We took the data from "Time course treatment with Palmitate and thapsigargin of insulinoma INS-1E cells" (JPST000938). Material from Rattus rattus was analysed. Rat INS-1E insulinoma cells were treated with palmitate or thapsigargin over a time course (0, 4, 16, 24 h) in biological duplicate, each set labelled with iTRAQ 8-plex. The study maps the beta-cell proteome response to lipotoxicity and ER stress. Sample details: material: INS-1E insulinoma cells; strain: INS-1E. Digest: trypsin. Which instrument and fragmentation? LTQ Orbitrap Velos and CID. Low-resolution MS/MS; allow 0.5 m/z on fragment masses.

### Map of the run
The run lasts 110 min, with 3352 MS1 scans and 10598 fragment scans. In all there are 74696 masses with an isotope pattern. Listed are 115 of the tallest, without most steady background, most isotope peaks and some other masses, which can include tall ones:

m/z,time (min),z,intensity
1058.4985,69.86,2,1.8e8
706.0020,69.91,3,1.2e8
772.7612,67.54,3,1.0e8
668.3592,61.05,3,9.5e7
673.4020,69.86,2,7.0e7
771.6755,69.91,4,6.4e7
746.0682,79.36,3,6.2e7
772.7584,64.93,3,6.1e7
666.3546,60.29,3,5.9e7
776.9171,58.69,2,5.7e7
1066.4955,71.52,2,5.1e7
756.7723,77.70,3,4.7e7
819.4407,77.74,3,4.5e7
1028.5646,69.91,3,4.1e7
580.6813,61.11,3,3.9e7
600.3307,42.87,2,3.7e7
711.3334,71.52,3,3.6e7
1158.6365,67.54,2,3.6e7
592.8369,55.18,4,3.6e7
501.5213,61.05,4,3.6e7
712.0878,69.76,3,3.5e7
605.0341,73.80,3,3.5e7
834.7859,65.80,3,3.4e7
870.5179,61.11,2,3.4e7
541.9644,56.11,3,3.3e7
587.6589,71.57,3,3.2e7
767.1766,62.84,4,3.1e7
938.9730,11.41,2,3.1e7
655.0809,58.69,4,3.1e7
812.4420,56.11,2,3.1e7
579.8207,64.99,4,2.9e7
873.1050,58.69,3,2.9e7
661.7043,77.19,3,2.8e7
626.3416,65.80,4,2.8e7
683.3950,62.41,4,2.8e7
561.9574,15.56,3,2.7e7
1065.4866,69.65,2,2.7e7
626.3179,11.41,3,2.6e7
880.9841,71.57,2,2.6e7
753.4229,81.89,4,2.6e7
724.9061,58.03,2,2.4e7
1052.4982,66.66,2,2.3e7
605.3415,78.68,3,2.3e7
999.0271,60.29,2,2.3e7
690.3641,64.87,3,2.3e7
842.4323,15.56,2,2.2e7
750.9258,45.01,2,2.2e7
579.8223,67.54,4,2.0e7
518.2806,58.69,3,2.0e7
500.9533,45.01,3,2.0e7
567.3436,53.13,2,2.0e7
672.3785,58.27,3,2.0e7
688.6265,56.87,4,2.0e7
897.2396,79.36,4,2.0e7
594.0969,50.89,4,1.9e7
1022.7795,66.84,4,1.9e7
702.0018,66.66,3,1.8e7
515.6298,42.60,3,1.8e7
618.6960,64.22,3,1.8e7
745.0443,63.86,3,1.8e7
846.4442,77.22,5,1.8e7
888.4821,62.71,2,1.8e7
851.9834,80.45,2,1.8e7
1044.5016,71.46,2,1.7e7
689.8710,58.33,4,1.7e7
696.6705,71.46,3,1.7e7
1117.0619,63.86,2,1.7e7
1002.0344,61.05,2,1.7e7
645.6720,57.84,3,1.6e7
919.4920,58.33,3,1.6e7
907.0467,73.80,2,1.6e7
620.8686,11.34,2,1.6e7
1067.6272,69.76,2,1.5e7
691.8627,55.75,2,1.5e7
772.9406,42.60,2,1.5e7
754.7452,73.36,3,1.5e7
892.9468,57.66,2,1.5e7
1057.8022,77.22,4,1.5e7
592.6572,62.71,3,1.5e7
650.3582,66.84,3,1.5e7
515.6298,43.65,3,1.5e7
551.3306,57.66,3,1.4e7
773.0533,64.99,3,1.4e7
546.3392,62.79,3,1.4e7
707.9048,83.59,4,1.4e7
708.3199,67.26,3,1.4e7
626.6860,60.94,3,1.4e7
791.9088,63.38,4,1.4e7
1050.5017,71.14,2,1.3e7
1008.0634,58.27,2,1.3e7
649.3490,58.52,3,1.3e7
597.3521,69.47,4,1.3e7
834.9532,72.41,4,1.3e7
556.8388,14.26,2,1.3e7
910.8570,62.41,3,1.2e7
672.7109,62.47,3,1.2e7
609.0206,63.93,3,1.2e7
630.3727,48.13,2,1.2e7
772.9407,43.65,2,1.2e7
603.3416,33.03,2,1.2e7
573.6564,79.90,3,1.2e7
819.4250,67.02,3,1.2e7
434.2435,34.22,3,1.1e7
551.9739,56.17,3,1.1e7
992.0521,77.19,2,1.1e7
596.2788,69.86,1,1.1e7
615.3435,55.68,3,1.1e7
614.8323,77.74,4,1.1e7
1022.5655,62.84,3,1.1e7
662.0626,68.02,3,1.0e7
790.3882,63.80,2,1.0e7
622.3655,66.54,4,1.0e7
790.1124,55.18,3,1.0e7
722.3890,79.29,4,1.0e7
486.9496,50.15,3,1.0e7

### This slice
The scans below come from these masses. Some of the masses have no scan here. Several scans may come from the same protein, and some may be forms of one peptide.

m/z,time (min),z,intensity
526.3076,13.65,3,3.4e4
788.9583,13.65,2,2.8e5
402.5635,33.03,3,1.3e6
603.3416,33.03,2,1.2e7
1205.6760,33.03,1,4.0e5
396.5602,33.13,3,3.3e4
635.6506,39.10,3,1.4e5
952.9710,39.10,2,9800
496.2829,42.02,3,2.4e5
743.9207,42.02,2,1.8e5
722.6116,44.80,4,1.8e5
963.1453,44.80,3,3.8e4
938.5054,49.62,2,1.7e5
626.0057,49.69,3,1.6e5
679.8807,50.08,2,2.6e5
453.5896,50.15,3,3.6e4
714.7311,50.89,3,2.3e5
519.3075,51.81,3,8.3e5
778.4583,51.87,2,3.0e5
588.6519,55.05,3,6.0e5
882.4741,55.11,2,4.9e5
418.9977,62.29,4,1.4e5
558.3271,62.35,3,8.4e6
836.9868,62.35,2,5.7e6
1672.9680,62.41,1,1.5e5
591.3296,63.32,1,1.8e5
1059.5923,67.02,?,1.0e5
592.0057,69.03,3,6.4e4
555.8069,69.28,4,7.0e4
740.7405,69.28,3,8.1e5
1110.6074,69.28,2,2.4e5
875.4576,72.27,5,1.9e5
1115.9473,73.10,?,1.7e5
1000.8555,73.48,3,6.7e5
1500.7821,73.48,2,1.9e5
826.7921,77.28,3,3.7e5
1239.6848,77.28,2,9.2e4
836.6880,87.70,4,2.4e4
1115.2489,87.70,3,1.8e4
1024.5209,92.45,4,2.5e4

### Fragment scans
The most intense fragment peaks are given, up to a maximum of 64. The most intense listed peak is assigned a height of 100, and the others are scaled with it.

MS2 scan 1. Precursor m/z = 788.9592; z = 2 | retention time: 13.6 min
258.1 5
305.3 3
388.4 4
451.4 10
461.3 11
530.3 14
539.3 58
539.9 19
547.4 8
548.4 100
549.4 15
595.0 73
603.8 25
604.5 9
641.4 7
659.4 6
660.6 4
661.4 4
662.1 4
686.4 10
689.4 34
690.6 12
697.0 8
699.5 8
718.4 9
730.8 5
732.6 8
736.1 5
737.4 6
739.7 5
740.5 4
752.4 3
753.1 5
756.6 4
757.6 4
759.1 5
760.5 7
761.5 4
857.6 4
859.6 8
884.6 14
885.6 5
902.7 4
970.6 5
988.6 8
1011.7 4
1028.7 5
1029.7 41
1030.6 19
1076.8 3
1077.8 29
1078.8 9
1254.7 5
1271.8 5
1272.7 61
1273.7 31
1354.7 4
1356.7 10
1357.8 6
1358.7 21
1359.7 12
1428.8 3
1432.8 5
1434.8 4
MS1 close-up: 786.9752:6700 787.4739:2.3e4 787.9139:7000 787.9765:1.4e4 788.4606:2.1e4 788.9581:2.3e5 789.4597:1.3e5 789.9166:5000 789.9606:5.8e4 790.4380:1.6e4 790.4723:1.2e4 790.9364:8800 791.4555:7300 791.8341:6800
Peptide call: (+42.01)-AAADEPK(+304.21)PK(+304.21)
Posterior probability: 99%
Ions assigned:
451.4 → y(1)
530.3 → y(2)-H2O
539.3 → y(4)++
548.4 → y(2)
549.4 → y(2) isotope
595.0 → y(5)-H2O++
603.8 → y(5)++
661.4 → y(6)++
697.0 → y(7)++
732.6 → y(8)++
1011.7 → b(7)-H2O
1029.7 → b(7)
1030.6 → b(7) isotope
1077.8 → y(4)
1078.8 → y(4) isotope

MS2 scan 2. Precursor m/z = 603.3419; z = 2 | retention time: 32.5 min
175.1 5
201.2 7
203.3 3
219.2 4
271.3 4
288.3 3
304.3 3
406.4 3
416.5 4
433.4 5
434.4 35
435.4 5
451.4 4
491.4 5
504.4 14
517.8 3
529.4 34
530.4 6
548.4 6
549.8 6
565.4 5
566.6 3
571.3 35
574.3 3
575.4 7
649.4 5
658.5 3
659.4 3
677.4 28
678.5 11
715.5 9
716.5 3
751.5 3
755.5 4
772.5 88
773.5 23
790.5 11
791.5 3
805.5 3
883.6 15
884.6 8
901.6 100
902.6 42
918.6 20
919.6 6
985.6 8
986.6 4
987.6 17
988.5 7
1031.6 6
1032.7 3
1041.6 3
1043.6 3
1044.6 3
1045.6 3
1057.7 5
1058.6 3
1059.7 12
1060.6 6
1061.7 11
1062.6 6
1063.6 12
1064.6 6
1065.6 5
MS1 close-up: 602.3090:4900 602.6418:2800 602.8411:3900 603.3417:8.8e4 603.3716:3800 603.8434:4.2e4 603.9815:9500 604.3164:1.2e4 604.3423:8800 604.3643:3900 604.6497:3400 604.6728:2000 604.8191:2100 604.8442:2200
Peptide call: (+304.21)-EGGELQLR
Posterior probability: 99%
Ions assigned:
175.1 → y(1)
271.3 → y(2)-NH3
288.3 → y(2)
406.4 → a(1)
416.5 → y(3)
434.4 → b(1)
435.4 → b(1) isotope
491.4 → b(2)
529.4 → y(4)
548.4 → b(3)
649.4 → a(4)
658.5 → y(5)
677.4 → b(4)
678.5 → b(4) isotope
715.5 → y(6)
716.5 → y(6) isotope
755.5 → y(7)-NH3
772.5 → y(7)
773.5 → y(7) isotope
790.5 → b(5)
791.5 → b(5) isotope
901.6 → b(6)-NH3
902.6 → b(6)-NH3 isotope
918.6 → b(6)
919.6 → b(6) isotope
1031.6 → b(7)
1032.7 → b(7) isotope

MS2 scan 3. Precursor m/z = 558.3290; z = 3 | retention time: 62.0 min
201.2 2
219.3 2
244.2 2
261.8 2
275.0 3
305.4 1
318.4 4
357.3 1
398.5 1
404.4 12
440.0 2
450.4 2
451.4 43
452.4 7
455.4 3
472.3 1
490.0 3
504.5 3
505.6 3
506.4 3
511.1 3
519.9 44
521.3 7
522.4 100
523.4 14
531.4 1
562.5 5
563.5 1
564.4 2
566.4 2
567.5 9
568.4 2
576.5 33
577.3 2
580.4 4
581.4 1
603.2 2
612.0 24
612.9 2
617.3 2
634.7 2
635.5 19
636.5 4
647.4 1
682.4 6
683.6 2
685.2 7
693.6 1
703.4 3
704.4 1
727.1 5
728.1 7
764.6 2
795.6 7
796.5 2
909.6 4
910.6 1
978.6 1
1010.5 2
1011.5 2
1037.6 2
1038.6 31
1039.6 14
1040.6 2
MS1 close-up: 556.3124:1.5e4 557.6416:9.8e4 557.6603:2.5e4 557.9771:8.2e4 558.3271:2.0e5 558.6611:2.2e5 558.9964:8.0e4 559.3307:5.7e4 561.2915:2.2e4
Peptide call: (+304.21)-VYDLNEIAK(+304.21)
Posterior probability: 99%
Ions assigned:
261.8 → y(2)++
318.4 → y(3)++
404.4 → b(1)
451.4 → y(1)
452.4 → y(1) isotope
455.4 → b(5)++
504.5 → y(2)-H2O
519.9 → b(6)++
522.4 → y(2)
523.4 → y(2) isotope
567.5 → b(2) or b(7)-H2O++
576.5 → b(7)++
612.0 → b(8)++
635.5 → y(3) or y(8)++
682.4 → b(3)
683.6 → b(3) isotope
764.6 → y(4)
795.6 → b(4)
796.5 → b(4) isotope
909.6 → b(5)
910.6 → b(5) isotope
1038.6 → b(6)
1039.6 → b(6) isotope

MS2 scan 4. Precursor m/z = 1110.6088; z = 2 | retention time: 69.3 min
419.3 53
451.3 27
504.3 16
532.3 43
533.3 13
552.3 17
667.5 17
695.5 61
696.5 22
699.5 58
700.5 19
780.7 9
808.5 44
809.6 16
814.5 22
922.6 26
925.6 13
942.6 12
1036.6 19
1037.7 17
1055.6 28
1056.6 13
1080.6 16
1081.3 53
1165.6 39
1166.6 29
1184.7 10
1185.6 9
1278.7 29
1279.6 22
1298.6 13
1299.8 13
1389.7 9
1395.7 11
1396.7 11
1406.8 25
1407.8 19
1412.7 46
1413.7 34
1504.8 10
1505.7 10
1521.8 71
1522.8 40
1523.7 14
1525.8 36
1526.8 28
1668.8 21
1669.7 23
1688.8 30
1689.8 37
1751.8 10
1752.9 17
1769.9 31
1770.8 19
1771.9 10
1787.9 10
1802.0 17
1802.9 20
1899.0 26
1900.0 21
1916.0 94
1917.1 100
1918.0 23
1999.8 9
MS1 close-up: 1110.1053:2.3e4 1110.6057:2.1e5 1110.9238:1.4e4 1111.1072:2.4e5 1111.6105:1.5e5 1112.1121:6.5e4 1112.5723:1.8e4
Peptide call: (+304.21)-NLYINNELQDFTK(+304.21)
Posterior probability: 99%
Ions assigned:
419.3 → b(1)
451.3 → y(1)
504.3 → a(2)
532.3 → b(2)
533.3 → b(2) isotope
552.3 → y(2)
667.5 → a(3)
695.5 → b(3)
696.5 → b(3) isotope
699.5 → y(3)
700.5 → y(3) isotope
808.5 → b(4)
809.6 → b(4) isotope
814.5 → y(4)
922.6 → b(5)
925.6 → y(5)-NH3
942.6 → y(5)
1036.6 → b(6)
1055.6 → y(6)
1056.6 → y(6) isotope
1165.6 → b(7)
1184.7 → y(7)
1185.6 → y(7) isotope
1278.7 → b(8)
1279.6 → b(8) isotope
1298.6 → y(8)
1389.7 → b(9)-NH3
1395.7 → y(9)-NH3
1396.7 → y(9)-NH3 isotope
1406.8 → b(9)
1407.8 → b(9) isotope
1412.7 → y(9)
1413.7 → y(9) isotope
1504.8 → b(10)-NH3
1505.7 → b(10)-NH3 isotope
1521.8 → b(10)
1522.8 → b(10) isotope
1525.8 → y(10)
1526.8 → y(10) isotope
1668.8 → b(11)
1669.7 → b(11) isotope
1688.8 → y(11)
1689.8 → y(11) isotope
1751.8 → b(12)-H2O
1752.9 → b(12)-NH3
1769.9 → b(12)
1770.8 → b(12) isotope
1802.0 → y(12)
1802.9 → y(12) isotope

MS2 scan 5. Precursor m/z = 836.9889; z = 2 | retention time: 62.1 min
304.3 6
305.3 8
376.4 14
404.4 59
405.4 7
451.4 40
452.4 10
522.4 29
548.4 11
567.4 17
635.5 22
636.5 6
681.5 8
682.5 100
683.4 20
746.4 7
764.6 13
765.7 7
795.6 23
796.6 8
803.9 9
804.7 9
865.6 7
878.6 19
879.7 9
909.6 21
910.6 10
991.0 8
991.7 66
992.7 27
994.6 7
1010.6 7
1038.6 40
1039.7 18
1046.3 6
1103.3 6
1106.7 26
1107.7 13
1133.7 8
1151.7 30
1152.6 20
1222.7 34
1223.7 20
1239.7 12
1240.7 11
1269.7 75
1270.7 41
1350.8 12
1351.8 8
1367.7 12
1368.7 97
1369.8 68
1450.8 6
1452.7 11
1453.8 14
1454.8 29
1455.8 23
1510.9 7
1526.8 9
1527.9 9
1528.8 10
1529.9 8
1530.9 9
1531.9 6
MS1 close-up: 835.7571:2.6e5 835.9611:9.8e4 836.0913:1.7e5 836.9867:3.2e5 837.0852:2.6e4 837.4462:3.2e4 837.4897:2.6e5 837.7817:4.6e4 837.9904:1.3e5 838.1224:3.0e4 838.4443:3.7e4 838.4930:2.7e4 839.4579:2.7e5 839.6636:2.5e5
Same neutral mass as scan 3, at another charge and at about the same time. Recurring here: that scan's b(1), b(3), b(4), b(5), b(6), y(1), y(2) and y(4).
Peptide call: (+304.21)-VYDLNEIAK(+304.21)
Posterior probability: 99%
Ions assigned:
376.4 → a(1)
404.4 → b(1)
405.4 → b(1) isotope
451.4 → y(1)
452.4 → y(1) isotope
522.4 → y(2)
567.4 → b(2)
635.5 → y(3)
636.5 → y(3) isotope
682.5 → b(3)
683.4 → b(3) isotope
764.6 → y(4)
765.7 → y(4) isotope
795.6 → b(4)
796.6 → b(4) isotope
878.6 → y(5)
879.7 → y(5) isotope
909.6 → b(5)
910.6 → b(5) isotope
991.7 → y(6)
992.7 → y(6) isotope
1010.6 → a(6)
1038.6 → b(6)
1039.7 → b(6) isotope
1106.7 → y(7)
1107.7 → y(7) isotope
1133.7 → b(7)-H2O
1151.7 → b(7)
1152.6 → b(7) isotope
1222.7 → b(8)
1223.7 → b(8) isotope
1269.7 → y(8)
1270.7 → y(8) isotope

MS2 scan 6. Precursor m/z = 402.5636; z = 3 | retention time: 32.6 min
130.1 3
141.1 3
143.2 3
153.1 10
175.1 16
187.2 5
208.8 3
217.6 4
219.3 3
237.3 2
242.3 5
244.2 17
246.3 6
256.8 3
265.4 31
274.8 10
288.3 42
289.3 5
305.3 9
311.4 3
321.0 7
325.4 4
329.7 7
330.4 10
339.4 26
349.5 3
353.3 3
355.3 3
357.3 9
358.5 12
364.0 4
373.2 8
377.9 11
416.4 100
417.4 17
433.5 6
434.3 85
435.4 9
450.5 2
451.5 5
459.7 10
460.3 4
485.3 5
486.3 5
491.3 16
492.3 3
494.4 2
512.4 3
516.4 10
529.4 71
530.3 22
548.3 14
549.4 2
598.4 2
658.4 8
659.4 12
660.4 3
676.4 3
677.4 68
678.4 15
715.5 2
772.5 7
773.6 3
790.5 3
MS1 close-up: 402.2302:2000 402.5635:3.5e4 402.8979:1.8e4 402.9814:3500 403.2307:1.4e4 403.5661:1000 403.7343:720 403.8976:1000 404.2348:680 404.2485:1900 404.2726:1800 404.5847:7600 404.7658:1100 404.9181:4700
Same neutral mass as scan 2, at another charge and at about the same time. The peaks in common include that scan's b(4), b(5), y(1), y(2), y(3), y(4), y(5) and y(6).
Peptide call: (+304.21)-EGGELQLR
Posterior probability: 99%
Ions assigned:
175.1 → y(1)
265.4 → y(4)++
274.8 → b(3)++
288.3 → y(2)
339.4 → b(4)++
358.5 → y(6)++
377.9 → y(7)-H2O++
416.4 → y(3)
417.4 → y(3) isotope
434.3 → b(1)
435.4 → b(1) isotope
459.7 → b(6)++
491.3 → b(2)
492.3 → b(2) isotope
516.4 → b(7)++
529.4 → y(4)
548.3 → b(3)
549.4 → b(3) isotope
658.4 → y(5)
659.4 → b(4)-H2O
660.4 → b(4)-H2O isotope
677.4 → b(4)
678.4 → b(4) isotope
715.5 → y(6)
790.5 → b(5)

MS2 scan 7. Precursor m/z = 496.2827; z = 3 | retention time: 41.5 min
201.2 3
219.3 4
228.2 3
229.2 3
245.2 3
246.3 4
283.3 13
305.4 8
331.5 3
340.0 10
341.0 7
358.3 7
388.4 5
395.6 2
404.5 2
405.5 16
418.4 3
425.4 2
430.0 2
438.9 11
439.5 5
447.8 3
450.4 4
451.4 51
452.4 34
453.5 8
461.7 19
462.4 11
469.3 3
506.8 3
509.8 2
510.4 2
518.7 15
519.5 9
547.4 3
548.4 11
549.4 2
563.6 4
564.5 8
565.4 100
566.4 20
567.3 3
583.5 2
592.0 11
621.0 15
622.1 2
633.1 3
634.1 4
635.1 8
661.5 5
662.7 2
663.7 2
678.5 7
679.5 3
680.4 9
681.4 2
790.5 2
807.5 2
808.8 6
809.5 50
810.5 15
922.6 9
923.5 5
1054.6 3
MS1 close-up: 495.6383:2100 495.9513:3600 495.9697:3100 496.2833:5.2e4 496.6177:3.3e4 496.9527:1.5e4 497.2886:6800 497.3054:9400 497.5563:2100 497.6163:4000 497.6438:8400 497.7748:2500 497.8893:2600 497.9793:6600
Peptide call: (+304.21)-M(+15.99)IDELNK(+304.21)
Posterior probability: 80%
Other candidates: (+304.21)-M(+15.99)DLENLK(+304.21) (20%)
Ions assigned for the first candidate:
283.3 → y(2)++ or b(2)++
340.0 → y(3)++
404.5 → y(4)++
405.5 → b(4)++
451.4 → y(1)
461.7 → y(5)++ or b(5)++
518.7 → b(6)++ or y(6)++
548.4 → y(2)-NH3 or b(2)-NH3
565.4 → y(2) or b(2)
661.5 → y(3)-NH3
678.5 → y(3)
679.5 → y(3) isotope
680.4 → b(3)
681.4 → b(3) isotope
807.5 → y(4)
809.5 → b(4)
810.5 → b(4) isotope
922.6 → y(5) or b(5)

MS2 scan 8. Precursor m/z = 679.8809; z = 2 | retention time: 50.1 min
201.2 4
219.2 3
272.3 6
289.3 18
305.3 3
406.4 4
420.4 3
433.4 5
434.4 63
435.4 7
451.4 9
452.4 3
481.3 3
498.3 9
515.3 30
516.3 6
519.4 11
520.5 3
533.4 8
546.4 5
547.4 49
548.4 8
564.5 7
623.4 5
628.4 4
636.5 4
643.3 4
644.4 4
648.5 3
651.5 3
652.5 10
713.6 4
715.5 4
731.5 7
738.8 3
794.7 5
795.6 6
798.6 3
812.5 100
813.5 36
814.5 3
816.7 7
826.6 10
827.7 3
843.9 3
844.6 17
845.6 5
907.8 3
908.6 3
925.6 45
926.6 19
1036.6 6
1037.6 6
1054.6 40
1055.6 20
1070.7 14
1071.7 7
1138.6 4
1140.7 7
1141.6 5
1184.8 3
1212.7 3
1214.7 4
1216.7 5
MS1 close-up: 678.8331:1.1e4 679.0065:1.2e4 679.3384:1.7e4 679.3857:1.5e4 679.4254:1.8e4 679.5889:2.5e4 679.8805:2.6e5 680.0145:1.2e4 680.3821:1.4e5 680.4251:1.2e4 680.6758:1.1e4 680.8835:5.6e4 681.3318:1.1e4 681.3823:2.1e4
Peptide call: (+304.21)-ELPSIPENR
Posterior probability: 99%
Ions assigned:
272.3 → y(2)-NH3
289.3 → y(2)
406.4 → a(1)
434.4 → b(1)
435.4 → b(1) isotope
498.3 → y(4)-NH3
515.3 → y(4)
516.3 → y(4) isotope
519.4 → a(2)
547.4 → b(2)
548.4 → b(2) isotope
628.4 → y(5)
713.6 → b(4)-H2O
715.5 → y(6)
731.5 → b(4)
795.6 → y(7)-NH3
812.5 → y(7)
813.5 → y(7) isotope
816.7 → a(5)
826.6 → b(5)-H2O
827.7 → b(5)-H2O isotope
844.6 → b(5)
845.6 → b(5) isotope
925.6 → y(8)
926.6 → y(8) isotope
1070.7 → b(7)
1071.7 → b(7) isotope
1184.8 → b(8)

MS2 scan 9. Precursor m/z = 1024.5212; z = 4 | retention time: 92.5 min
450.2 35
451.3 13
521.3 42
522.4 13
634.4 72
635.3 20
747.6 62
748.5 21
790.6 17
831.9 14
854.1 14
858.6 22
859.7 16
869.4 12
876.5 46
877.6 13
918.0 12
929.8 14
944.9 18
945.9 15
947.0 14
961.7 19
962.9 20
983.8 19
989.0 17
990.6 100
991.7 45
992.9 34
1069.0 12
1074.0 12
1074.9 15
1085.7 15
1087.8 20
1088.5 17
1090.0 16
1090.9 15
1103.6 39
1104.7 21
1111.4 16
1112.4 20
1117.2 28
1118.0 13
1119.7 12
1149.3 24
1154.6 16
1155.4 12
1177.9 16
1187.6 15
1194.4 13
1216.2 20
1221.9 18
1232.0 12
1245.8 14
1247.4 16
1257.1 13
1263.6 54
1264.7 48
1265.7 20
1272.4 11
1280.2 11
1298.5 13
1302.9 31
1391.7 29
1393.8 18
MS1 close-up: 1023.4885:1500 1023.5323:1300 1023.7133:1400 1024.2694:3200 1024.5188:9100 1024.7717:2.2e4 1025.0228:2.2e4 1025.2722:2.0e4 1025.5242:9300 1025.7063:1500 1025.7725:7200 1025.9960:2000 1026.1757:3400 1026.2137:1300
Peptide call: (+304.21)-M(+15.99)M(+31.99)EEVEK(+304.21)LC(+57.02)DRLELASLQC(+57.02)LNEILASSTR
Posterior probability: 35%
Ions assigned:
450.2 → y(4)
451.3 → y(4) isotope
521.3 → y(5)
522.4 → y(5) isotope
634.4 → y(6)
635.3 → y(6) isotope
747.6 → y(7)
748.5 → y(7) isotope
831.9 → y(15)++
876.5 → y(8)
877.6 → y(8) isotope
961.7 → b(10)++
990.6 → y(9)
991.7 → y(9) isotope
1087.8 → y(19)++
1103.6 → y(10)
1104.7 → y(10) isotope
1216.2 → y(21)-H2O++ or b(25)+++
1263.6 → y(11)
1264.7 → y(11) isotope
1391.7 → y(12)

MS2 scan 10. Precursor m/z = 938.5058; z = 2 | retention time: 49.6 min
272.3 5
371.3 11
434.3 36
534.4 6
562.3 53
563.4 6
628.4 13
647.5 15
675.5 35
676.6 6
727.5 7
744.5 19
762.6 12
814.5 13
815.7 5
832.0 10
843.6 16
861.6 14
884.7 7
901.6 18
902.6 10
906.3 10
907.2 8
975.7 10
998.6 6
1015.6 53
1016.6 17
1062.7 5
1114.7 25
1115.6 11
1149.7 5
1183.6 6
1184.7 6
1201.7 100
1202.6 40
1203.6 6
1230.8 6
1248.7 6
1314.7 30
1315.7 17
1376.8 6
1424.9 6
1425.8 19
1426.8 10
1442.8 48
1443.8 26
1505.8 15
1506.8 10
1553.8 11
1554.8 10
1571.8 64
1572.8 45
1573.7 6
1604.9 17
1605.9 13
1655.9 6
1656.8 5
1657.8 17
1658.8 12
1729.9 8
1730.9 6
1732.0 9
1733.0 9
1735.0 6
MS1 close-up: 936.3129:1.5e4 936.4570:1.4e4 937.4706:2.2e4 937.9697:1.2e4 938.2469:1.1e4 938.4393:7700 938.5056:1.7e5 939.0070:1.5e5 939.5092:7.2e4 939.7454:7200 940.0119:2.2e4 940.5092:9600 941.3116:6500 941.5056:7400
Peptide call: (+304.21)-EQISVNSSVQEVPR
Posterior probability: 99%
Ions assigned:
272.3 → y(2)
371.3 → y(3)
434.3 → b(1)
534.4 → a(2)
562.3 → b(2)
563.4 → b(2) isotope
628.4 → y(5)
647.5 → a(3)
675.5 → b(3)
676.6 → b(3) isotope
727.5 → y(6)
744.5 → b(4)-H2O
762.6 → b(4)
814.5 → y(7)
815.7 → y(7) isotope
843.6 → b(5)-H2O
861.6 → b(5)
901.6 → y(8)
902.6 → y(8) isotope
975.7 → b(6)
998.6 → y(9)-NH3
1015.6 → y(9)
1016.6 → y(9) isotope
1062.7 → b(7)
1114.7 → y(10)
1115.6 → y(10) isotope
1149.7 → b(8)
1183.6 → y(11)-H2O
1201.7 → y(11)
1202.6 → y(11) isotope
1230.8 → b(9)-H2O
1248.7 → b(9)
1314.7 → y(12)
1315.7 → y(12) isotope
1376.8 → b(10)
1424.9 → y(13)-H2O
1425.8 → y(13)-NH3
1426.8 → y(13)-NH3 isotope
1442.8 → y(13)
1443.8 → y(13) isotope
1505.8 → b(11)
1506.8 → b(11) isotope
1604.9 → b(12)
1605.9 → b(12) isotope

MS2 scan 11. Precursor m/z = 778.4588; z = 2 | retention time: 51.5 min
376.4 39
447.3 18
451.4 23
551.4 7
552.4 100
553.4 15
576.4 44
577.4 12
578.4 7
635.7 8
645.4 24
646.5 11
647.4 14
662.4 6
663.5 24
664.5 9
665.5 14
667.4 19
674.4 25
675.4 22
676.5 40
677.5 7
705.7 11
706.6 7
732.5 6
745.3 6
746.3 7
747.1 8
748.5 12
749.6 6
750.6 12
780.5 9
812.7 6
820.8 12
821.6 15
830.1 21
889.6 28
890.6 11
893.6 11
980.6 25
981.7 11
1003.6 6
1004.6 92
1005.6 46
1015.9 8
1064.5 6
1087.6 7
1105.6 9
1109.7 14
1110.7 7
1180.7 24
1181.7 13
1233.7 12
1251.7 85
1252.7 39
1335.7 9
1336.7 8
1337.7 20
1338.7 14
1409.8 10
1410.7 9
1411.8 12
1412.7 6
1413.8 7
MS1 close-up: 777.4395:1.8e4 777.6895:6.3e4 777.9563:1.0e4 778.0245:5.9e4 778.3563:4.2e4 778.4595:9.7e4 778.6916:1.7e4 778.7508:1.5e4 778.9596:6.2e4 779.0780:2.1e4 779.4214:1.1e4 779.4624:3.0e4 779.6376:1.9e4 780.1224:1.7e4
Peptide call: (+304.21)-AAESIIDTK(+304.21)
Posterior probability: 99%
Ions assigned:
376.4 → b(1)
447.3 → b(2)
451.4 → y(1)
552.4 → y(2)
553.4 → y(2) isotope
576.4 → b(3)
577.4 → b(3) isotope
645.4 → b(4)-H2O
646.5 → b(4)-H2O isotope
663.5 → b(4)
664.5 → b(4) isotope
667.4 → y(3)
748.5 → a(5)
780.5 → y(4)
889.6 → b(6)
890.6 → b(6) isotope
893.6 → y(5)
980.6 → y(6)
981.7 → y(6) isotope
1004.6 → b(7)
1005.6 → b(7) isotope
1087.6 → b(8)-H2O
1105.6 → b(8)
1109.7 → y(7)
1110.7 → y(7) isotope
1180.7 → y(8)
1181.7 → y(8) isotope

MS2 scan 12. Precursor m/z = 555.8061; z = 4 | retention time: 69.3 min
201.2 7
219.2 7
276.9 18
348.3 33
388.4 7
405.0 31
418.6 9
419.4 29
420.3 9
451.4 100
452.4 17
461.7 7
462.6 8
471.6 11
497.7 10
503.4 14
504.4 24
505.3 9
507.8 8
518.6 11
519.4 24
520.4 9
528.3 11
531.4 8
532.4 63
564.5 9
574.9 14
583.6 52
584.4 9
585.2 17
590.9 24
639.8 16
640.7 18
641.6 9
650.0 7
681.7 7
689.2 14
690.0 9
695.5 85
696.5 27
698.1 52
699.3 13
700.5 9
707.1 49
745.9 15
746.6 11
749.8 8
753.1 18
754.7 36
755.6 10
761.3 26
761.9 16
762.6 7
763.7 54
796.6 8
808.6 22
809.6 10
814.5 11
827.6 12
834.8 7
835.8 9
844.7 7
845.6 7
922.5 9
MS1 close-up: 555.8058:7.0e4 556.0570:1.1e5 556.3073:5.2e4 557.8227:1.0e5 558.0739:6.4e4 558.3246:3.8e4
Same neutral mass as scan 4, in a different charge state and at about the same time. The peaks in common include scan 4's b(1), b(2), b(3), b(4), b(5), y(1) and y(4).
Peptide call: (+304.21)-NLYINNELQDFTK(+304.21)
Posterior probability: 99%
Ions assigned:
276.9 → y(2)++
348.3 → b(3)++
405.0 → b(4)++
419.4 → b(1)
420.3 → b(1) isotope
451.4 → y(1)
452.4 → y(1) isotope
504.4 → a(2)
528.3 → y(6)++
532.4 → b(2)
583.6 → b(7)++
650.0 → y(8)++
695.5 → b(3)
696.5 → b(3) isotope
698.1 → y(9)-H2O++
707.1 → y(9)++
763.7 → y(10)++
796.6 → y(4)-H2O
808.6 → b(4)
809.6 → b(4) isotope
814.5 → y(4)
834.8 → b(11)++
922.5 → b(5)

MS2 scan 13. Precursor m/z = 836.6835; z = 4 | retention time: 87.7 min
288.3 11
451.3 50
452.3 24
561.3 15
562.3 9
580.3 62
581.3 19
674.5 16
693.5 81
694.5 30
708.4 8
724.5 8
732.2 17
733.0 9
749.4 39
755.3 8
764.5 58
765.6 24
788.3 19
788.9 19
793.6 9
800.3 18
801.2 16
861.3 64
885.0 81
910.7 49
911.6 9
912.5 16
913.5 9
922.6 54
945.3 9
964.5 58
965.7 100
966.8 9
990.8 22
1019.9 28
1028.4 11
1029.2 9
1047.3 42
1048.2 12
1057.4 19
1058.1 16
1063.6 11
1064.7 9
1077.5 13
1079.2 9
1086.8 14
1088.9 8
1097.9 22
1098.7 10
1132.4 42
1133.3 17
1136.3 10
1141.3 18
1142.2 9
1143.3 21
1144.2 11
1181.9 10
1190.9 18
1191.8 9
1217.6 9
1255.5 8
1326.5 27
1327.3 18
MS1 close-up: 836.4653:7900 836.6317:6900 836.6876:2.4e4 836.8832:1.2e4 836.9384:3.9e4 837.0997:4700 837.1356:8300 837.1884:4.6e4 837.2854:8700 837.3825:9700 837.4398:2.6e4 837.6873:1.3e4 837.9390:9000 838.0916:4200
Peptide call: (+304.21)-FSSSPK(+304.21)DELGYC(+57.02)LTSVEAAIEYIR
Posterior probability: 99%
Ions assigned:
288.3 → y(2)
451.3 → y(3)
580.3 → y(4)
581.3 → y(4) isotope
693.5 → y(5)
694.5 → y(5) isotope
764.5 → y(6)
765.6 → y(6) isotope
910.7 → b(11)++
964.5 → y(8)
990.8 → b(12)++
1047.3 → b(13)++
1063.6 → y(9)
1064.7 → y(9) isotope
1097.9 → b(14)++
1141.3 → b(15)++
1190.9 → b(16)++
1326.5 → b(19)++

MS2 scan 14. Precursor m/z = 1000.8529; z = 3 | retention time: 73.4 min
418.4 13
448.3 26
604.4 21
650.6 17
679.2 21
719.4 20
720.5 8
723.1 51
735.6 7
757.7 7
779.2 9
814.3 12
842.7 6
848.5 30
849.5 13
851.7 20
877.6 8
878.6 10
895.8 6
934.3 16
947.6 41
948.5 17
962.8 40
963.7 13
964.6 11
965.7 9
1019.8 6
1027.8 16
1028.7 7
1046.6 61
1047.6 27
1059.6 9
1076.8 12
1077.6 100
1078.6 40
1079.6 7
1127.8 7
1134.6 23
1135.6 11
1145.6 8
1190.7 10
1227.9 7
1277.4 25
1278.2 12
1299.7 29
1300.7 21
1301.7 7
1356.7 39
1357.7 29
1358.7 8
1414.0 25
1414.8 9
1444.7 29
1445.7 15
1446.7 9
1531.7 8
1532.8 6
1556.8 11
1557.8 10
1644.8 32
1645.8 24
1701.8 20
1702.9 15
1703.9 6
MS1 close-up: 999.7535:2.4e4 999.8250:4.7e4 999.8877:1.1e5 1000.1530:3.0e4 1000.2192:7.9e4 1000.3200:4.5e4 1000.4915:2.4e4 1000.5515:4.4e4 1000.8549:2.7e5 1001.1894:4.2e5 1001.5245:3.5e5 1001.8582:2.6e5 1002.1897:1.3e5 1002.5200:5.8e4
Peptide call: (+304.21)-IGQNC(+57.02)SIGPNVSLGPGVVVEDGVC(+57.02)IR
Posterior probability: 99%
Ions assigned:
418.4 → b(1)
448.3 → y(3)
604.4 → y(5)
650.6 → y(12)++
679.2 → y(13)++
719.4 → y(6)
720.5 → y(6) isotope
723.1 → b(11)++
735.6 → y(14)++
779.2 → y(15)++
842.7 → b(14)-H2O++
848.5 → y(7)
849.5 → y(7) isotope
851.7 → b(14)++
877.6 → b(5)
934.3 → y(18)++
947.6 → y(8)
948.5 → y(8) isotope
962.8 → y(19)++
1027.8 → b(18)++
1046.6 → y(9)
1047.6 → y(9) isotope
1059.6 → b(7)-H2O
1077.6 → b(7)
1078.6 → b(7) isotope
1127.8 → y(10)-H2O
1134.6 → b(8)
1135.6 → b(8) isotope
1145.6 → y(10)
1227.9 → b(22)++
1277.4 → b(23)++
1299.7 → y(12)
1300.7 → y(12) isotope
1356.7 → y(13)
1357.7 → y(13) isotope
1414.0 → b(25)++
1444.7 → b(11)
1445.7 → b(11) isotope
1531.7 → b(12)
1532.8 → b(12) isotope
1556.8 → y(15)
1557.8 → y(15) isotope
1644.8 → b(13)
1645.8 → b(13) isotope
1701.8 → b(14)
1702.9 → b(14) isotope

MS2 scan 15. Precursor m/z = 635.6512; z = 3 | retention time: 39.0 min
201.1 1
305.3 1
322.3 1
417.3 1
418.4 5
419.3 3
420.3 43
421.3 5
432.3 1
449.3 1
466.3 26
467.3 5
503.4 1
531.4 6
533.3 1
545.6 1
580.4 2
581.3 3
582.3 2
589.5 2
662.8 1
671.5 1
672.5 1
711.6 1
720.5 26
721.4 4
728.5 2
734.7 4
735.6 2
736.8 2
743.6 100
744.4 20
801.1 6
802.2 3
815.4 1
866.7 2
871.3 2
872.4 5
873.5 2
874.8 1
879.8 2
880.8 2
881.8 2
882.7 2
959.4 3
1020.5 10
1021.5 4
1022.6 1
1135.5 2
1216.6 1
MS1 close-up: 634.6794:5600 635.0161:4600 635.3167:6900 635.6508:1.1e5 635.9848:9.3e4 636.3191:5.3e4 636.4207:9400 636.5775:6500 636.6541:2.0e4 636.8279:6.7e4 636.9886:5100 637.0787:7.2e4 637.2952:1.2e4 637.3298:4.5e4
Peptide call: (+304.21)-DLREQSGSFDYQR
Posterior probability: 99%
Ions assigned:
420.3 → b(1)
421.3 → b(1) isotope
466.3 → y(3)
467.3 → y(3) isotope
581.3 → y(4)
589.5 → b(8)++
720.5 → b(10)++
743.6 → y(12)++
815.4 → y(6)
872.4 → y(7)
873.5 → y(7) isotope
959.4 → y(8)
1216.6 → y(10)

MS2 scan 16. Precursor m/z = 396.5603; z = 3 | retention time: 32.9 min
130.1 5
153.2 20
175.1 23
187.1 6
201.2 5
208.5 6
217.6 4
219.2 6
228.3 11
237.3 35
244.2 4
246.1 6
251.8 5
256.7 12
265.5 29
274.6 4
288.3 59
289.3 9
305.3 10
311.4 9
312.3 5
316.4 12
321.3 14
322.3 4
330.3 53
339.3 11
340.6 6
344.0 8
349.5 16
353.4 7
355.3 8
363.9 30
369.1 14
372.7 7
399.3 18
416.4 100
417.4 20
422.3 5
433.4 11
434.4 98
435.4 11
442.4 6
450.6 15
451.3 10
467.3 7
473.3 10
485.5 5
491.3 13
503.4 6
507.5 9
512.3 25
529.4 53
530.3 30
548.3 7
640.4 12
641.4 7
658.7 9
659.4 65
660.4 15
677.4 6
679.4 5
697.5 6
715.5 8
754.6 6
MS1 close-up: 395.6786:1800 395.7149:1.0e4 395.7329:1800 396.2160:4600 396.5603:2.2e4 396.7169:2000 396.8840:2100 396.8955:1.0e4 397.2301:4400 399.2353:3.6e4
Against scan 6, the neutral mass is about 18.01 Da lighter. Shared peaks include that scan's b(1), b(2), b(3), y(1), y(2), y(3), y(4) and y(4)++. Shifted by that mass, divided by the ion's charge: scan 6's b(4) to 659.4, b(4)++ to 330.3, b(7)++ to 507.5, y(5) to 640.4, y(6) to 697.5.
Peptide call: (+304.21)-EGGE(-18.01)LQLR
Posterior probability: 90%
Ions assigned:
175.1 → y(1)
265.5 → y(4)++
288.3 → y(2)
330.3 → b(4)++
349.5 → y(6)++
416.4 → y(3)
417.4 → y(3) isotope
434.4 → b(1)
435.4 → b(1) isotope
473.3 → b(2)-H2O
491.3 → b(2)
507.5 → b(7)++
529.4 → y(4)
548.3 → b(3)
640.4 → y(5)
659.4 → b(4)
660.4 → b(4) isotope
679.4 → y(6)-H2O
697.5 → y(6)

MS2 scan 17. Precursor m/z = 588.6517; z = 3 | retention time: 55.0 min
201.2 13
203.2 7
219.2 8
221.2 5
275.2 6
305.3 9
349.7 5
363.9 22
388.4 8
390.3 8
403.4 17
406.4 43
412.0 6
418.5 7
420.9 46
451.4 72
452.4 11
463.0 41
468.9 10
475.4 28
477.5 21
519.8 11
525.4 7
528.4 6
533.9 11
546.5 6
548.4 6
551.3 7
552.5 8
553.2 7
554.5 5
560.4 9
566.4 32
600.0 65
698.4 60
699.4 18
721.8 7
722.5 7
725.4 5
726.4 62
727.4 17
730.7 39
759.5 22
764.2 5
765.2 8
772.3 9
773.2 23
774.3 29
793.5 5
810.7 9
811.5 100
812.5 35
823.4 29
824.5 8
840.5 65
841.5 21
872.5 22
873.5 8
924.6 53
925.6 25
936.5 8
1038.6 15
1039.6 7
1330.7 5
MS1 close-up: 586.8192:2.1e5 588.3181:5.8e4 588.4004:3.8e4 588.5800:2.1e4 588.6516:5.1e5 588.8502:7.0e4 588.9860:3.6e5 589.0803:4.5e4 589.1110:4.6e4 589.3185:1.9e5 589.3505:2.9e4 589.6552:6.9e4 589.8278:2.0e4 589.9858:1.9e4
Peptide call: (+304.21)-TYELLNC(+57.02)DK(+304.21)
Posterior probability: 99%
Ions assigned:
363.9 → y(3)++
406.4 → b(1) or b(4)++
420.9 → y(4)++
451.4 → y(1)
452.4 → y(1) isotope
463.0 → b(5)++
477.5 → y(5)++
519.8 → b(6)++
533.9 → y(6)++
548.4 → y(2)-H2O
551.3 → b(2)-H2O
566.4 → y(2)
600.0 → b(7)++
698.4 → b(3)
699.4 → b(3) isotope
726.4 → y(3)
727.4 → y(3) isotope
793.5 → b(4)-H2O
811.5 → b(4)
812.5 → b(4) isotope
823.4 → y(4)-NH3
824.5 → y(4)-NH3 isotope
840.5 → y(4)
841.5 → y(4) isotope
924.6 → b(5)
925.6 → b(5) isotope
936.5 → y(5)-NH3
1038.6 → b(6)
1039.6 → b(6) isotope

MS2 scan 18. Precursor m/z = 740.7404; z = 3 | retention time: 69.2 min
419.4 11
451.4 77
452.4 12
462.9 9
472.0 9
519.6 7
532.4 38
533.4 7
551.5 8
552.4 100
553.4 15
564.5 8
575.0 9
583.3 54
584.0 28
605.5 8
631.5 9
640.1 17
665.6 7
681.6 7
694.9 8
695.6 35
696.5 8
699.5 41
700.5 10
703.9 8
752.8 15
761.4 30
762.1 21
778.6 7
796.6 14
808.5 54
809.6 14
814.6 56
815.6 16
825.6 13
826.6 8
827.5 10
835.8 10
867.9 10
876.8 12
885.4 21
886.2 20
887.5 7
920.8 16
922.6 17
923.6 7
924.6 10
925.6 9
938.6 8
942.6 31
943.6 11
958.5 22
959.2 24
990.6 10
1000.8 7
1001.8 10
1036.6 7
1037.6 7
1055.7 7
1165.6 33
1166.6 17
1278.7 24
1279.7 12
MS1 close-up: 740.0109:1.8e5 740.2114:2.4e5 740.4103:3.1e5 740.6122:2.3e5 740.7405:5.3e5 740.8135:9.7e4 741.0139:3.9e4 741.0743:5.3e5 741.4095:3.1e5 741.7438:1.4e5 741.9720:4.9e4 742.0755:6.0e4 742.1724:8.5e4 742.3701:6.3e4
The same neutral mass as scan 4, in a different charge state and at about the same time. Shared peaks include scan 4's b(7), b(8), y(1), y(2), y(3), y(4), y(5) and y(6).
Peptide call: (+304.21)-NLYINNELQDFTK(+304.21)
Posterior probability: 99%
Ions assigned:
419.4 → b(1)
451.4 → y(1)
452.4 → y(1) isotope
472.0 → y(5)++
532.4 → b(2)
533.4 → b(2) isotope
552.4 → y(2)
553.4 → y(2) isotope
583.3 → b(7)++
640.1 → b(8)++
681.6 → y(3)-H2O
694.9 → b(9)-H2O++
695.6 → b(3)
696.5 → b(3) isotope
699.5 → y(3)
700.5 → y(3) isotope
703.9 → b(9)++
761.4 → b(10)++
796.6 → y(4)-H2O
808.5 → b(4)
809.6 → b(4) isotope
814.6 → y(4)
815.6 → y(4) isotope
876.8 → b(12)-H2O++
885.4 → b(12)++
922.6 → b(5)
923.6 → b(5) isotope
924.6 → y(5)-H2O
942.6 → y(5)
943.6 → y(5) isotope
1036.6 → b(6)
1037.6 → y(6)-H2O
1055.7 → y(6)
1165.6 → b(7)
1166.6 → b(7) isotope
1278.7 → b(8)
1279.7 → b(8) isotope

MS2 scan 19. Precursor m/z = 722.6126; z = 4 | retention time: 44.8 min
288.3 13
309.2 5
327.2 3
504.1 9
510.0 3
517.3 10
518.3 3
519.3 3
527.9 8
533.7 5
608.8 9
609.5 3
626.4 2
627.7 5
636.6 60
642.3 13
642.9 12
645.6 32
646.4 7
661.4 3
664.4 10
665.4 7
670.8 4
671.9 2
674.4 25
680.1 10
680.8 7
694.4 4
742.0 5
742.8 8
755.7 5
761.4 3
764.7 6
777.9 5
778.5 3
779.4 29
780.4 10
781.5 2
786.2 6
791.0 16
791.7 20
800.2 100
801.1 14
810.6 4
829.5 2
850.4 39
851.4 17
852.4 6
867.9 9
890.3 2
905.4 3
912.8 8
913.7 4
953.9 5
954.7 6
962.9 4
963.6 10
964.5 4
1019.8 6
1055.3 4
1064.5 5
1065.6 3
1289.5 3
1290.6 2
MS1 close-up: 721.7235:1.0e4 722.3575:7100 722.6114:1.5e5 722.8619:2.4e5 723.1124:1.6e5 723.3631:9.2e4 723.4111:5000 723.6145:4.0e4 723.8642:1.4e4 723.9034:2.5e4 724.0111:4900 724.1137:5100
Peptide call: (+304.21)-TLAAHDRDNQTAPQTLADM(+15.99)GGDLR
Posterior probability: 99%
Ions assigned:
288.3 → y(2)
517.3 → y(5)
518.3 → y(5) isotope
519.3 → b(2)
608.8 → b(14)+++
636.6 → y(12)-H2O++ or b(15)-H2O+++
645.6 → y(12)++
661.4 → b(4)
664.4 → y(6)
680.1 → b(16)+++
680.8 → y(13)++
761.4 → y(7)-H2O
779.4 → y(7)
780.4 → y(7) isotope
791.0 → b(12)-H2O++
800.2 → b(12)++
850.4 → y(8)
851.4 → y(8) isotope
912.8 → b(14)++
963.6 → y(9)
964.5 → y(9) isotope
1019.8 → b(16)++
1055.3 → b(17)++
1064.5 → y(10)
1065.6 → y(10) isotope

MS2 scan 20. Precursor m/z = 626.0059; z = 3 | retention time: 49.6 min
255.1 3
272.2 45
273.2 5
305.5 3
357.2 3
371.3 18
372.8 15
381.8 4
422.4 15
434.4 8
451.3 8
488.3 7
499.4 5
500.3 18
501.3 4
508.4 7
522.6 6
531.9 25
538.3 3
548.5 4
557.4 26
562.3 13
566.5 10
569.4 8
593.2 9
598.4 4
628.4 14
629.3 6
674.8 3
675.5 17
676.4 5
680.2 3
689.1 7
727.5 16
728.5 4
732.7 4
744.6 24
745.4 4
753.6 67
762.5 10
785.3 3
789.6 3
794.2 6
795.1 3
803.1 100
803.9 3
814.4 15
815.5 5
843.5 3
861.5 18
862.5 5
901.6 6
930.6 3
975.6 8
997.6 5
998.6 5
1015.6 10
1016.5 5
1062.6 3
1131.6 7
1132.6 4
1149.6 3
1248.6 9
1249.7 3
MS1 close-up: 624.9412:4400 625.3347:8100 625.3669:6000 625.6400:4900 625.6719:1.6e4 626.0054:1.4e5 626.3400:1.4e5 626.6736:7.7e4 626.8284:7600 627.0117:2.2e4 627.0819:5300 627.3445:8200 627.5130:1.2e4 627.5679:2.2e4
The same neutral mass as scan 10, at another charge and at about the same time. Recurring here: scan 10's b(9), y(2), y(3), y(5), y(6), y(7), y(8) and y(9).
Peptide call: (+304.21)-EQISVNSSVQEVPR
Posterior probability: 99%
Ions assigned:
255.1 → y(2)-NH3
272.2 → y(2)
371.3 → y(3)
434.4 → b(1)
451.3 → y(8)++
500.3 → y(4)
501.3 → y(4) isotope
508.4 → y(9)++
531.9 → b(7)++
562.3 → b(2)
566.5 → b(8)-H2O++
628.4 → y(5)
629.3 → y(5) isotope
675.5 → b(3)
676.4 → b(3) isotope
689.1 → b(10)++
727.5 → y(6)
728.5 → y(6) isotope
744.6 → b(11)-H2O++ or b(4)-H2O
753.6 → b(11)++
762.5 → b(4)
803.1 → b(12)++
814.4 → y(7)
815.5 → y(7) isotope
843.5 → b(5)-H2O
861.5 → b(5)
862.5 → b(5) isotope
901.6 → y(8)
975.6 → b(6)
1015.6 → y(9)
1016.5 → y(9) isotope
1062.6 → b(7)
1131.6 → b(8)-H2O
1149.6 → b(8)
1248.6 → b(9)
1249.7 → b(9) isotope

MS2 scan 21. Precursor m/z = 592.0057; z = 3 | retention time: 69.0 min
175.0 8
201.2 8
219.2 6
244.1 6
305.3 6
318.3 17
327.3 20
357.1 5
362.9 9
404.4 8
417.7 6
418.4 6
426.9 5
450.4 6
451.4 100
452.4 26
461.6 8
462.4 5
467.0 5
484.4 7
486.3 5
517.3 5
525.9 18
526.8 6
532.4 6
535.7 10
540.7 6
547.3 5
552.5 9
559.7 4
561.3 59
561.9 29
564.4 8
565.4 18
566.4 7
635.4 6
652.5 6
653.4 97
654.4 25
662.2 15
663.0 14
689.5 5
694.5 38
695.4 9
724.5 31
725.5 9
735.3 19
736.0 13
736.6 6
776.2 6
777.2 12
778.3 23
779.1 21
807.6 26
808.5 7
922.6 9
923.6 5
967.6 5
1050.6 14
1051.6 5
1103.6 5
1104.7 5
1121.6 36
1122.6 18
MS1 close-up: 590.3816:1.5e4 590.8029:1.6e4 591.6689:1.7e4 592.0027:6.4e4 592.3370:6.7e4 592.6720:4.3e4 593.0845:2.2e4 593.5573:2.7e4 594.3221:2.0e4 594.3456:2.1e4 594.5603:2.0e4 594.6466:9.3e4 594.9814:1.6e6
Peptide call: (+304.21)-FIEIDQAW(+15.99)K(+304.21)
Posterior probability: 90%
Ions assigned:
327.3 → y(2)++
362.9 → y(3)++
404.4 → b(4)++
426.9 → y(4)++
451.4 → y(1)
484.4 → y(5)++
525.9 → b(6)++
547.3 → b(2)-H2O
552.5 → b(7)-H2O++
561.3 → b(7)++
565.4 → b(2)
566.4 → b(2) isotope
635.4 → y(2)-H2O
653.4 → y(2)
654.4 → y(2) isotope
662.2 → y(8)++ or b(8)++
694.5 → b(3)
695.4 → b(3) isotope
724.5 → y(3)
725.5 → y(3) isotope
807.6 → b(4)
808.5 → b(4) isotope
922.6 → b(5)
923.6 → b(5) isotope
967.6 → y(5)
1050.6 → b(6)
1051.6 → b(6) isotope
1103.6 → b(7)-H2O
1121.6 → b(7)
1122.6 → b(7) isotope

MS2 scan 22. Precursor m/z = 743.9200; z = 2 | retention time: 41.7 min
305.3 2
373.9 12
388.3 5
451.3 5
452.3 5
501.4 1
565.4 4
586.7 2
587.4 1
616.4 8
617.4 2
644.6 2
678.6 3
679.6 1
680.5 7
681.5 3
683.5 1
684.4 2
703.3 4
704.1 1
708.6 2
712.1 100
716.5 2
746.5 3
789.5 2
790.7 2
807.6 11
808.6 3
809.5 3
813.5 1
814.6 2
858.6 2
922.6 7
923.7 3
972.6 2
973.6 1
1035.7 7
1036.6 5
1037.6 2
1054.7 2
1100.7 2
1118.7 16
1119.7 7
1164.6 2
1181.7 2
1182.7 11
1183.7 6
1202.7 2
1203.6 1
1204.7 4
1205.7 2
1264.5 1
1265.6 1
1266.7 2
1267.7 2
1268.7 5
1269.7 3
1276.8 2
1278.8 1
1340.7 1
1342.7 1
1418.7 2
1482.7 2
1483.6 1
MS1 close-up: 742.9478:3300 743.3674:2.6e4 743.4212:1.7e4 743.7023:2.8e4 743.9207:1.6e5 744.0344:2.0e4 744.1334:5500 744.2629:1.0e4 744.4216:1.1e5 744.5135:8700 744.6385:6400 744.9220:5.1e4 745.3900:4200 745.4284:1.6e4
Peptide call: (+304.21)-M(+15.99)IDELNK(+304.21)
Posterior probability: 85%
Ions assigned:
451.3 → y(1)
452.3 → b(1)
678.6 → y(3)
679.6 → y(3) isotope
680.5 → b(3)
681.5 → b(3) isotope
789.5 → y(4)-H2O
807.6 → y(4)
808.6 → y(4) isotope
809.5 → b(4)
1035.7 → y(6)
1036.6 → b(6)
1037.6 → b(6) isotope

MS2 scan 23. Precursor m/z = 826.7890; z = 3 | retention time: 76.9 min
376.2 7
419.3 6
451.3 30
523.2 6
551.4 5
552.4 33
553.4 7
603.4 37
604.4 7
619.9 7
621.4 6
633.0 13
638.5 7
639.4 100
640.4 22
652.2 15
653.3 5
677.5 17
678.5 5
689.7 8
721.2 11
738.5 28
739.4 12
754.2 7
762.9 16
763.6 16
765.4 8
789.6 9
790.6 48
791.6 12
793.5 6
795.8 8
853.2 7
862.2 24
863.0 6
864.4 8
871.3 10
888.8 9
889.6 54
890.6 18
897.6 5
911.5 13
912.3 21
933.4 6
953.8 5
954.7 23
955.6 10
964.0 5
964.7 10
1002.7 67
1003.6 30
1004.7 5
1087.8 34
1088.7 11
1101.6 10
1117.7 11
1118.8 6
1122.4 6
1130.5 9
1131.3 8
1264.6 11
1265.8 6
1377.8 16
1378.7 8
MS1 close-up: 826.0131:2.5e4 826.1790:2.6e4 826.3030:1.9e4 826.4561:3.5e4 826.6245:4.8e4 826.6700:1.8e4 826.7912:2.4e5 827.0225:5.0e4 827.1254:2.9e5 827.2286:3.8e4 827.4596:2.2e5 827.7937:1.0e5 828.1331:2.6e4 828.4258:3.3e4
Peptide call: (+304.21)-TGTIIVIDM(+15.99)LM(+15.99)ESVSTK(+304.21)
Posterior probability: 99%
Ions assigned:
451.3 → y(1)
551.4 → y(7)++
552.4 → y(2)
553.4 → y(2) isotope
621.4 → y(3)-H2O
633.0 → b(9)++
639.4 → y(3)
640.4 → y(3) isotope
677.5 → b(4)
678.5 → b(4) isotope
689.7 → b(10)++
738.5 → y(4)
739.4 → y(4) isotope
762.9 → b(11)++
790.6 → b(5)
791.6 → b(5) isotope
795.8 → y(11)++
862.2 → b(13)-H2O++
871.3 → b(13)++
889.6 → b(6)
890.6 → b(6) isotope
911.5 → b(14)-H2O++
954.7 → y(6)
955.6 → y(6) isotope
964.0 → b(15)++
1002.7 → b(7)
1003.6 → b(7) isotope
1101.6 → y(7)
1117.7 → b(8)
1118.8 → b(8) isotope
1264.6 → b(9)
1265.8 → b(9) isotope
1377.8 → b(10)
1378.7 → b(10) isotope

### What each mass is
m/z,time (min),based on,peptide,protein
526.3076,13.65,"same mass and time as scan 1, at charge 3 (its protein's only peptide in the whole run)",(+42.01)-AAADEPK(+304.21)PK(+304.21),Adk (rests on one peptide)
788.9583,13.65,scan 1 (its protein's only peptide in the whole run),(+42.01)-AAADEPK(+304.21)PK(+304.21),Adk (rests on one peptide)
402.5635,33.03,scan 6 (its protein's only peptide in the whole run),(+304.21)-EGGELQLR,Gaa (rests on one peptide)
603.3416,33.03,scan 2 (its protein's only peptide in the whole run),(+304.21)-EGGELQLR,Gaa (rests on one peptide)
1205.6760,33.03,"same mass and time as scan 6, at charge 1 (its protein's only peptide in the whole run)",(+304.21)-EGGELQLR,Gaa (rests on one peptide)
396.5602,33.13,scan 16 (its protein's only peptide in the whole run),(+304.21)-EGGE(-18.01)LQLR,Gaa (rests on one peptide)
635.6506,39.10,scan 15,(+304.21)-DLREQSGSFDYQR,Dennd1a
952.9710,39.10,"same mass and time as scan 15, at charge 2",(+304.21)-DLREQSGSFDYQR,Dennd1a
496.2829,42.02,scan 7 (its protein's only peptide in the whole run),(+304.21)-M(+15.99)IDELNK(+304.21) (uncertain),"Phactr1, if the peptide is right (rests on one peptide)"
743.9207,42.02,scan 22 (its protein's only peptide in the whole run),(+304.21)-M(+15.99)IDELNK(+304.21),Phactr1 (rests on one peptide)
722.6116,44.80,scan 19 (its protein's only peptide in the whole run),(+304.21)-TLAAHDRDNQTAPQTLADM(+15.99)GGDLR,Herc1 (rests on one peptide)
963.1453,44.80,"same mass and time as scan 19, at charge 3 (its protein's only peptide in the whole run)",(+304.21)-TLAAHDRDNQTAPQTLADM(+15.99)GGDLR,Herc1 (rests on one peptide)
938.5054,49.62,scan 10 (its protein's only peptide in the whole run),(+304.21)-EQISVNSSVQEVPR,Fbxo30 (rests on one peptide)
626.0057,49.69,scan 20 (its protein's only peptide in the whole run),(+304.21)-EQISVNSSVQEVPR,Fbxo30 (rests on one peptide)
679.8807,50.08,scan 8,(+304.21)-ELPSIPENR,Dennd1a
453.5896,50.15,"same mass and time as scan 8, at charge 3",(+304.21)-ELPSIPENR,Dennd1a
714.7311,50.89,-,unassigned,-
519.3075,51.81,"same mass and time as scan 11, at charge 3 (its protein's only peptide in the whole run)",(+304.21)-AAESIIDTK(+304.21),Polr1e (rests on one peptide)
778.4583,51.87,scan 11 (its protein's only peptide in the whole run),(+304.21)-AAESIIDTK(+304.21),Polr1e (rests on one peptide)
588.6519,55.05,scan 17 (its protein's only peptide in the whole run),(+304.21)-TYELLNC(+57.02)DK(+304.21),Emg1 (rests on one peptide)
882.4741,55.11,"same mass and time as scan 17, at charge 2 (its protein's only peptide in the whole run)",(+304.21)-TYELLNC(+57.02)DK(+304.21),Emg1 (rests on one peptide)
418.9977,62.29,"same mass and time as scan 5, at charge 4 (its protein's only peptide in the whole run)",(+304.21)-VYDLNEIAK(+304.21),Ester hydrolase C11orf54 homolog (Q5U2Q3) (rests on one peptide)
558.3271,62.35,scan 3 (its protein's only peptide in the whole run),(+304.21)-VYDLNEIAK(+304.21),Ester hydrolase C11orf54 homolog (Q5U2Q3) (rests on one peptide)
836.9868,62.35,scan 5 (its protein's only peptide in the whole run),(+304.21)-VYDLNEIAK(+304.21),Ester hydrolase C11orf54 homolog (Q5U2Q3) (rests on one peptide)
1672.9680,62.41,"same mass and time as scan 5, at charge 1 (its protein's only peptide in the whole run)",(+304.21)-VYDLNEIAK(+304.21),Ester hydrolase C11orf54 homolog (Q5U2Q3) (rests on one peptide)
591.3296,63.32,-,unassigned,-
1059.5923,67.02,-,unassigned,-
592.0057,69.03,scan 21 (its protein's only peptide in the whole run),(+304.21)-FIEIDQAW(+15.99)K(+304.21),Dnajc24 (rests on one peptide)
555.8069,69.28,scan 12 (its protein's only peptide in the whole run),(+304.21)-NLYINNELQDFTK(+304.21),Slit1 (rests on one peptide)
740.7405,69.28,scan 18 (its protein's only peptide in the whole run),(+304.21)-NLYINNELQDFTK(+304.21),Slit1 (rests on one peptide)
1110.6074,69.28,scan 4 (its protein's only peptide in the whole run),(+304.21)-NLYINNELQDFTK(+304.21),Slit1 (rests on one peptide)
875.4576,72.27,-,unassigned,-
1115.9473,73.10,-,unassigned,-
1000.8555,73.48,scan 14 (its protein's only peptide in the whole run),(+304.21)-IGQNC(+57.02)SIGPNVSLGPGVVVEDGVC(+57.02)IR,Gmppb (rests on one peptide)
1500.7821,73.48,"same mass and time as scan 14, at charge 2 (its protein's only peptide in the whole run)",(+304.21)-IGQNC(+57.02)SIGPNVSLGPGVVVEDGVC(+57.02)IR,Gmppb (rests on one peptide)
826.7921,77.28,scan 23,(+304.21)-TGTIIVIDM(+15.99)LM(+15.99)ESVSTK(+304.21),Ptpn6
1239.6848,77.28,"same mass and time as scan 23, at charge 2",(+304.21)-TGTIIVIDM(+15.99)LM(+15.99)ESVSTK(+304.21),Ptpn6
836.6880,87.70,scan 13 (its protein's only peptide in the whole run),(+304.21)-FSSSPK(+304.21)DELGYC(+57.02)LTSVEAAIEYIR,Ankrd27 (rests on one peptide)
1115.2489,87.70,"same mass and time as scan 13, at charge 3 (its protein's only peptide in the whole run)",(+304.21)-FSSSPK(+304.21)DELGYC(+57.02)LTSVEAAIEYIR,Ankrd27 (rests on one peptide)
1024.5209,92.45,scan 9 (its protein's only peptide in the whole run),(+304.21)-M(+15.99)M(+31.99)EEVEK(+304.21)LC(+57.02)DRLELASLQC(+57.02)LNEILASSTR (only a guess),"Dnajc2, if the peptide is right (rests on one peptide)"

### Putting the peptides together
- Scans 8 and 15: 2 peptides of DENN domain containing 1A (Dennd1a, A0ABK0LPF5, Rattus norvegicus). These scans cover residues 214-222 and 696-708 of its 1117 residues.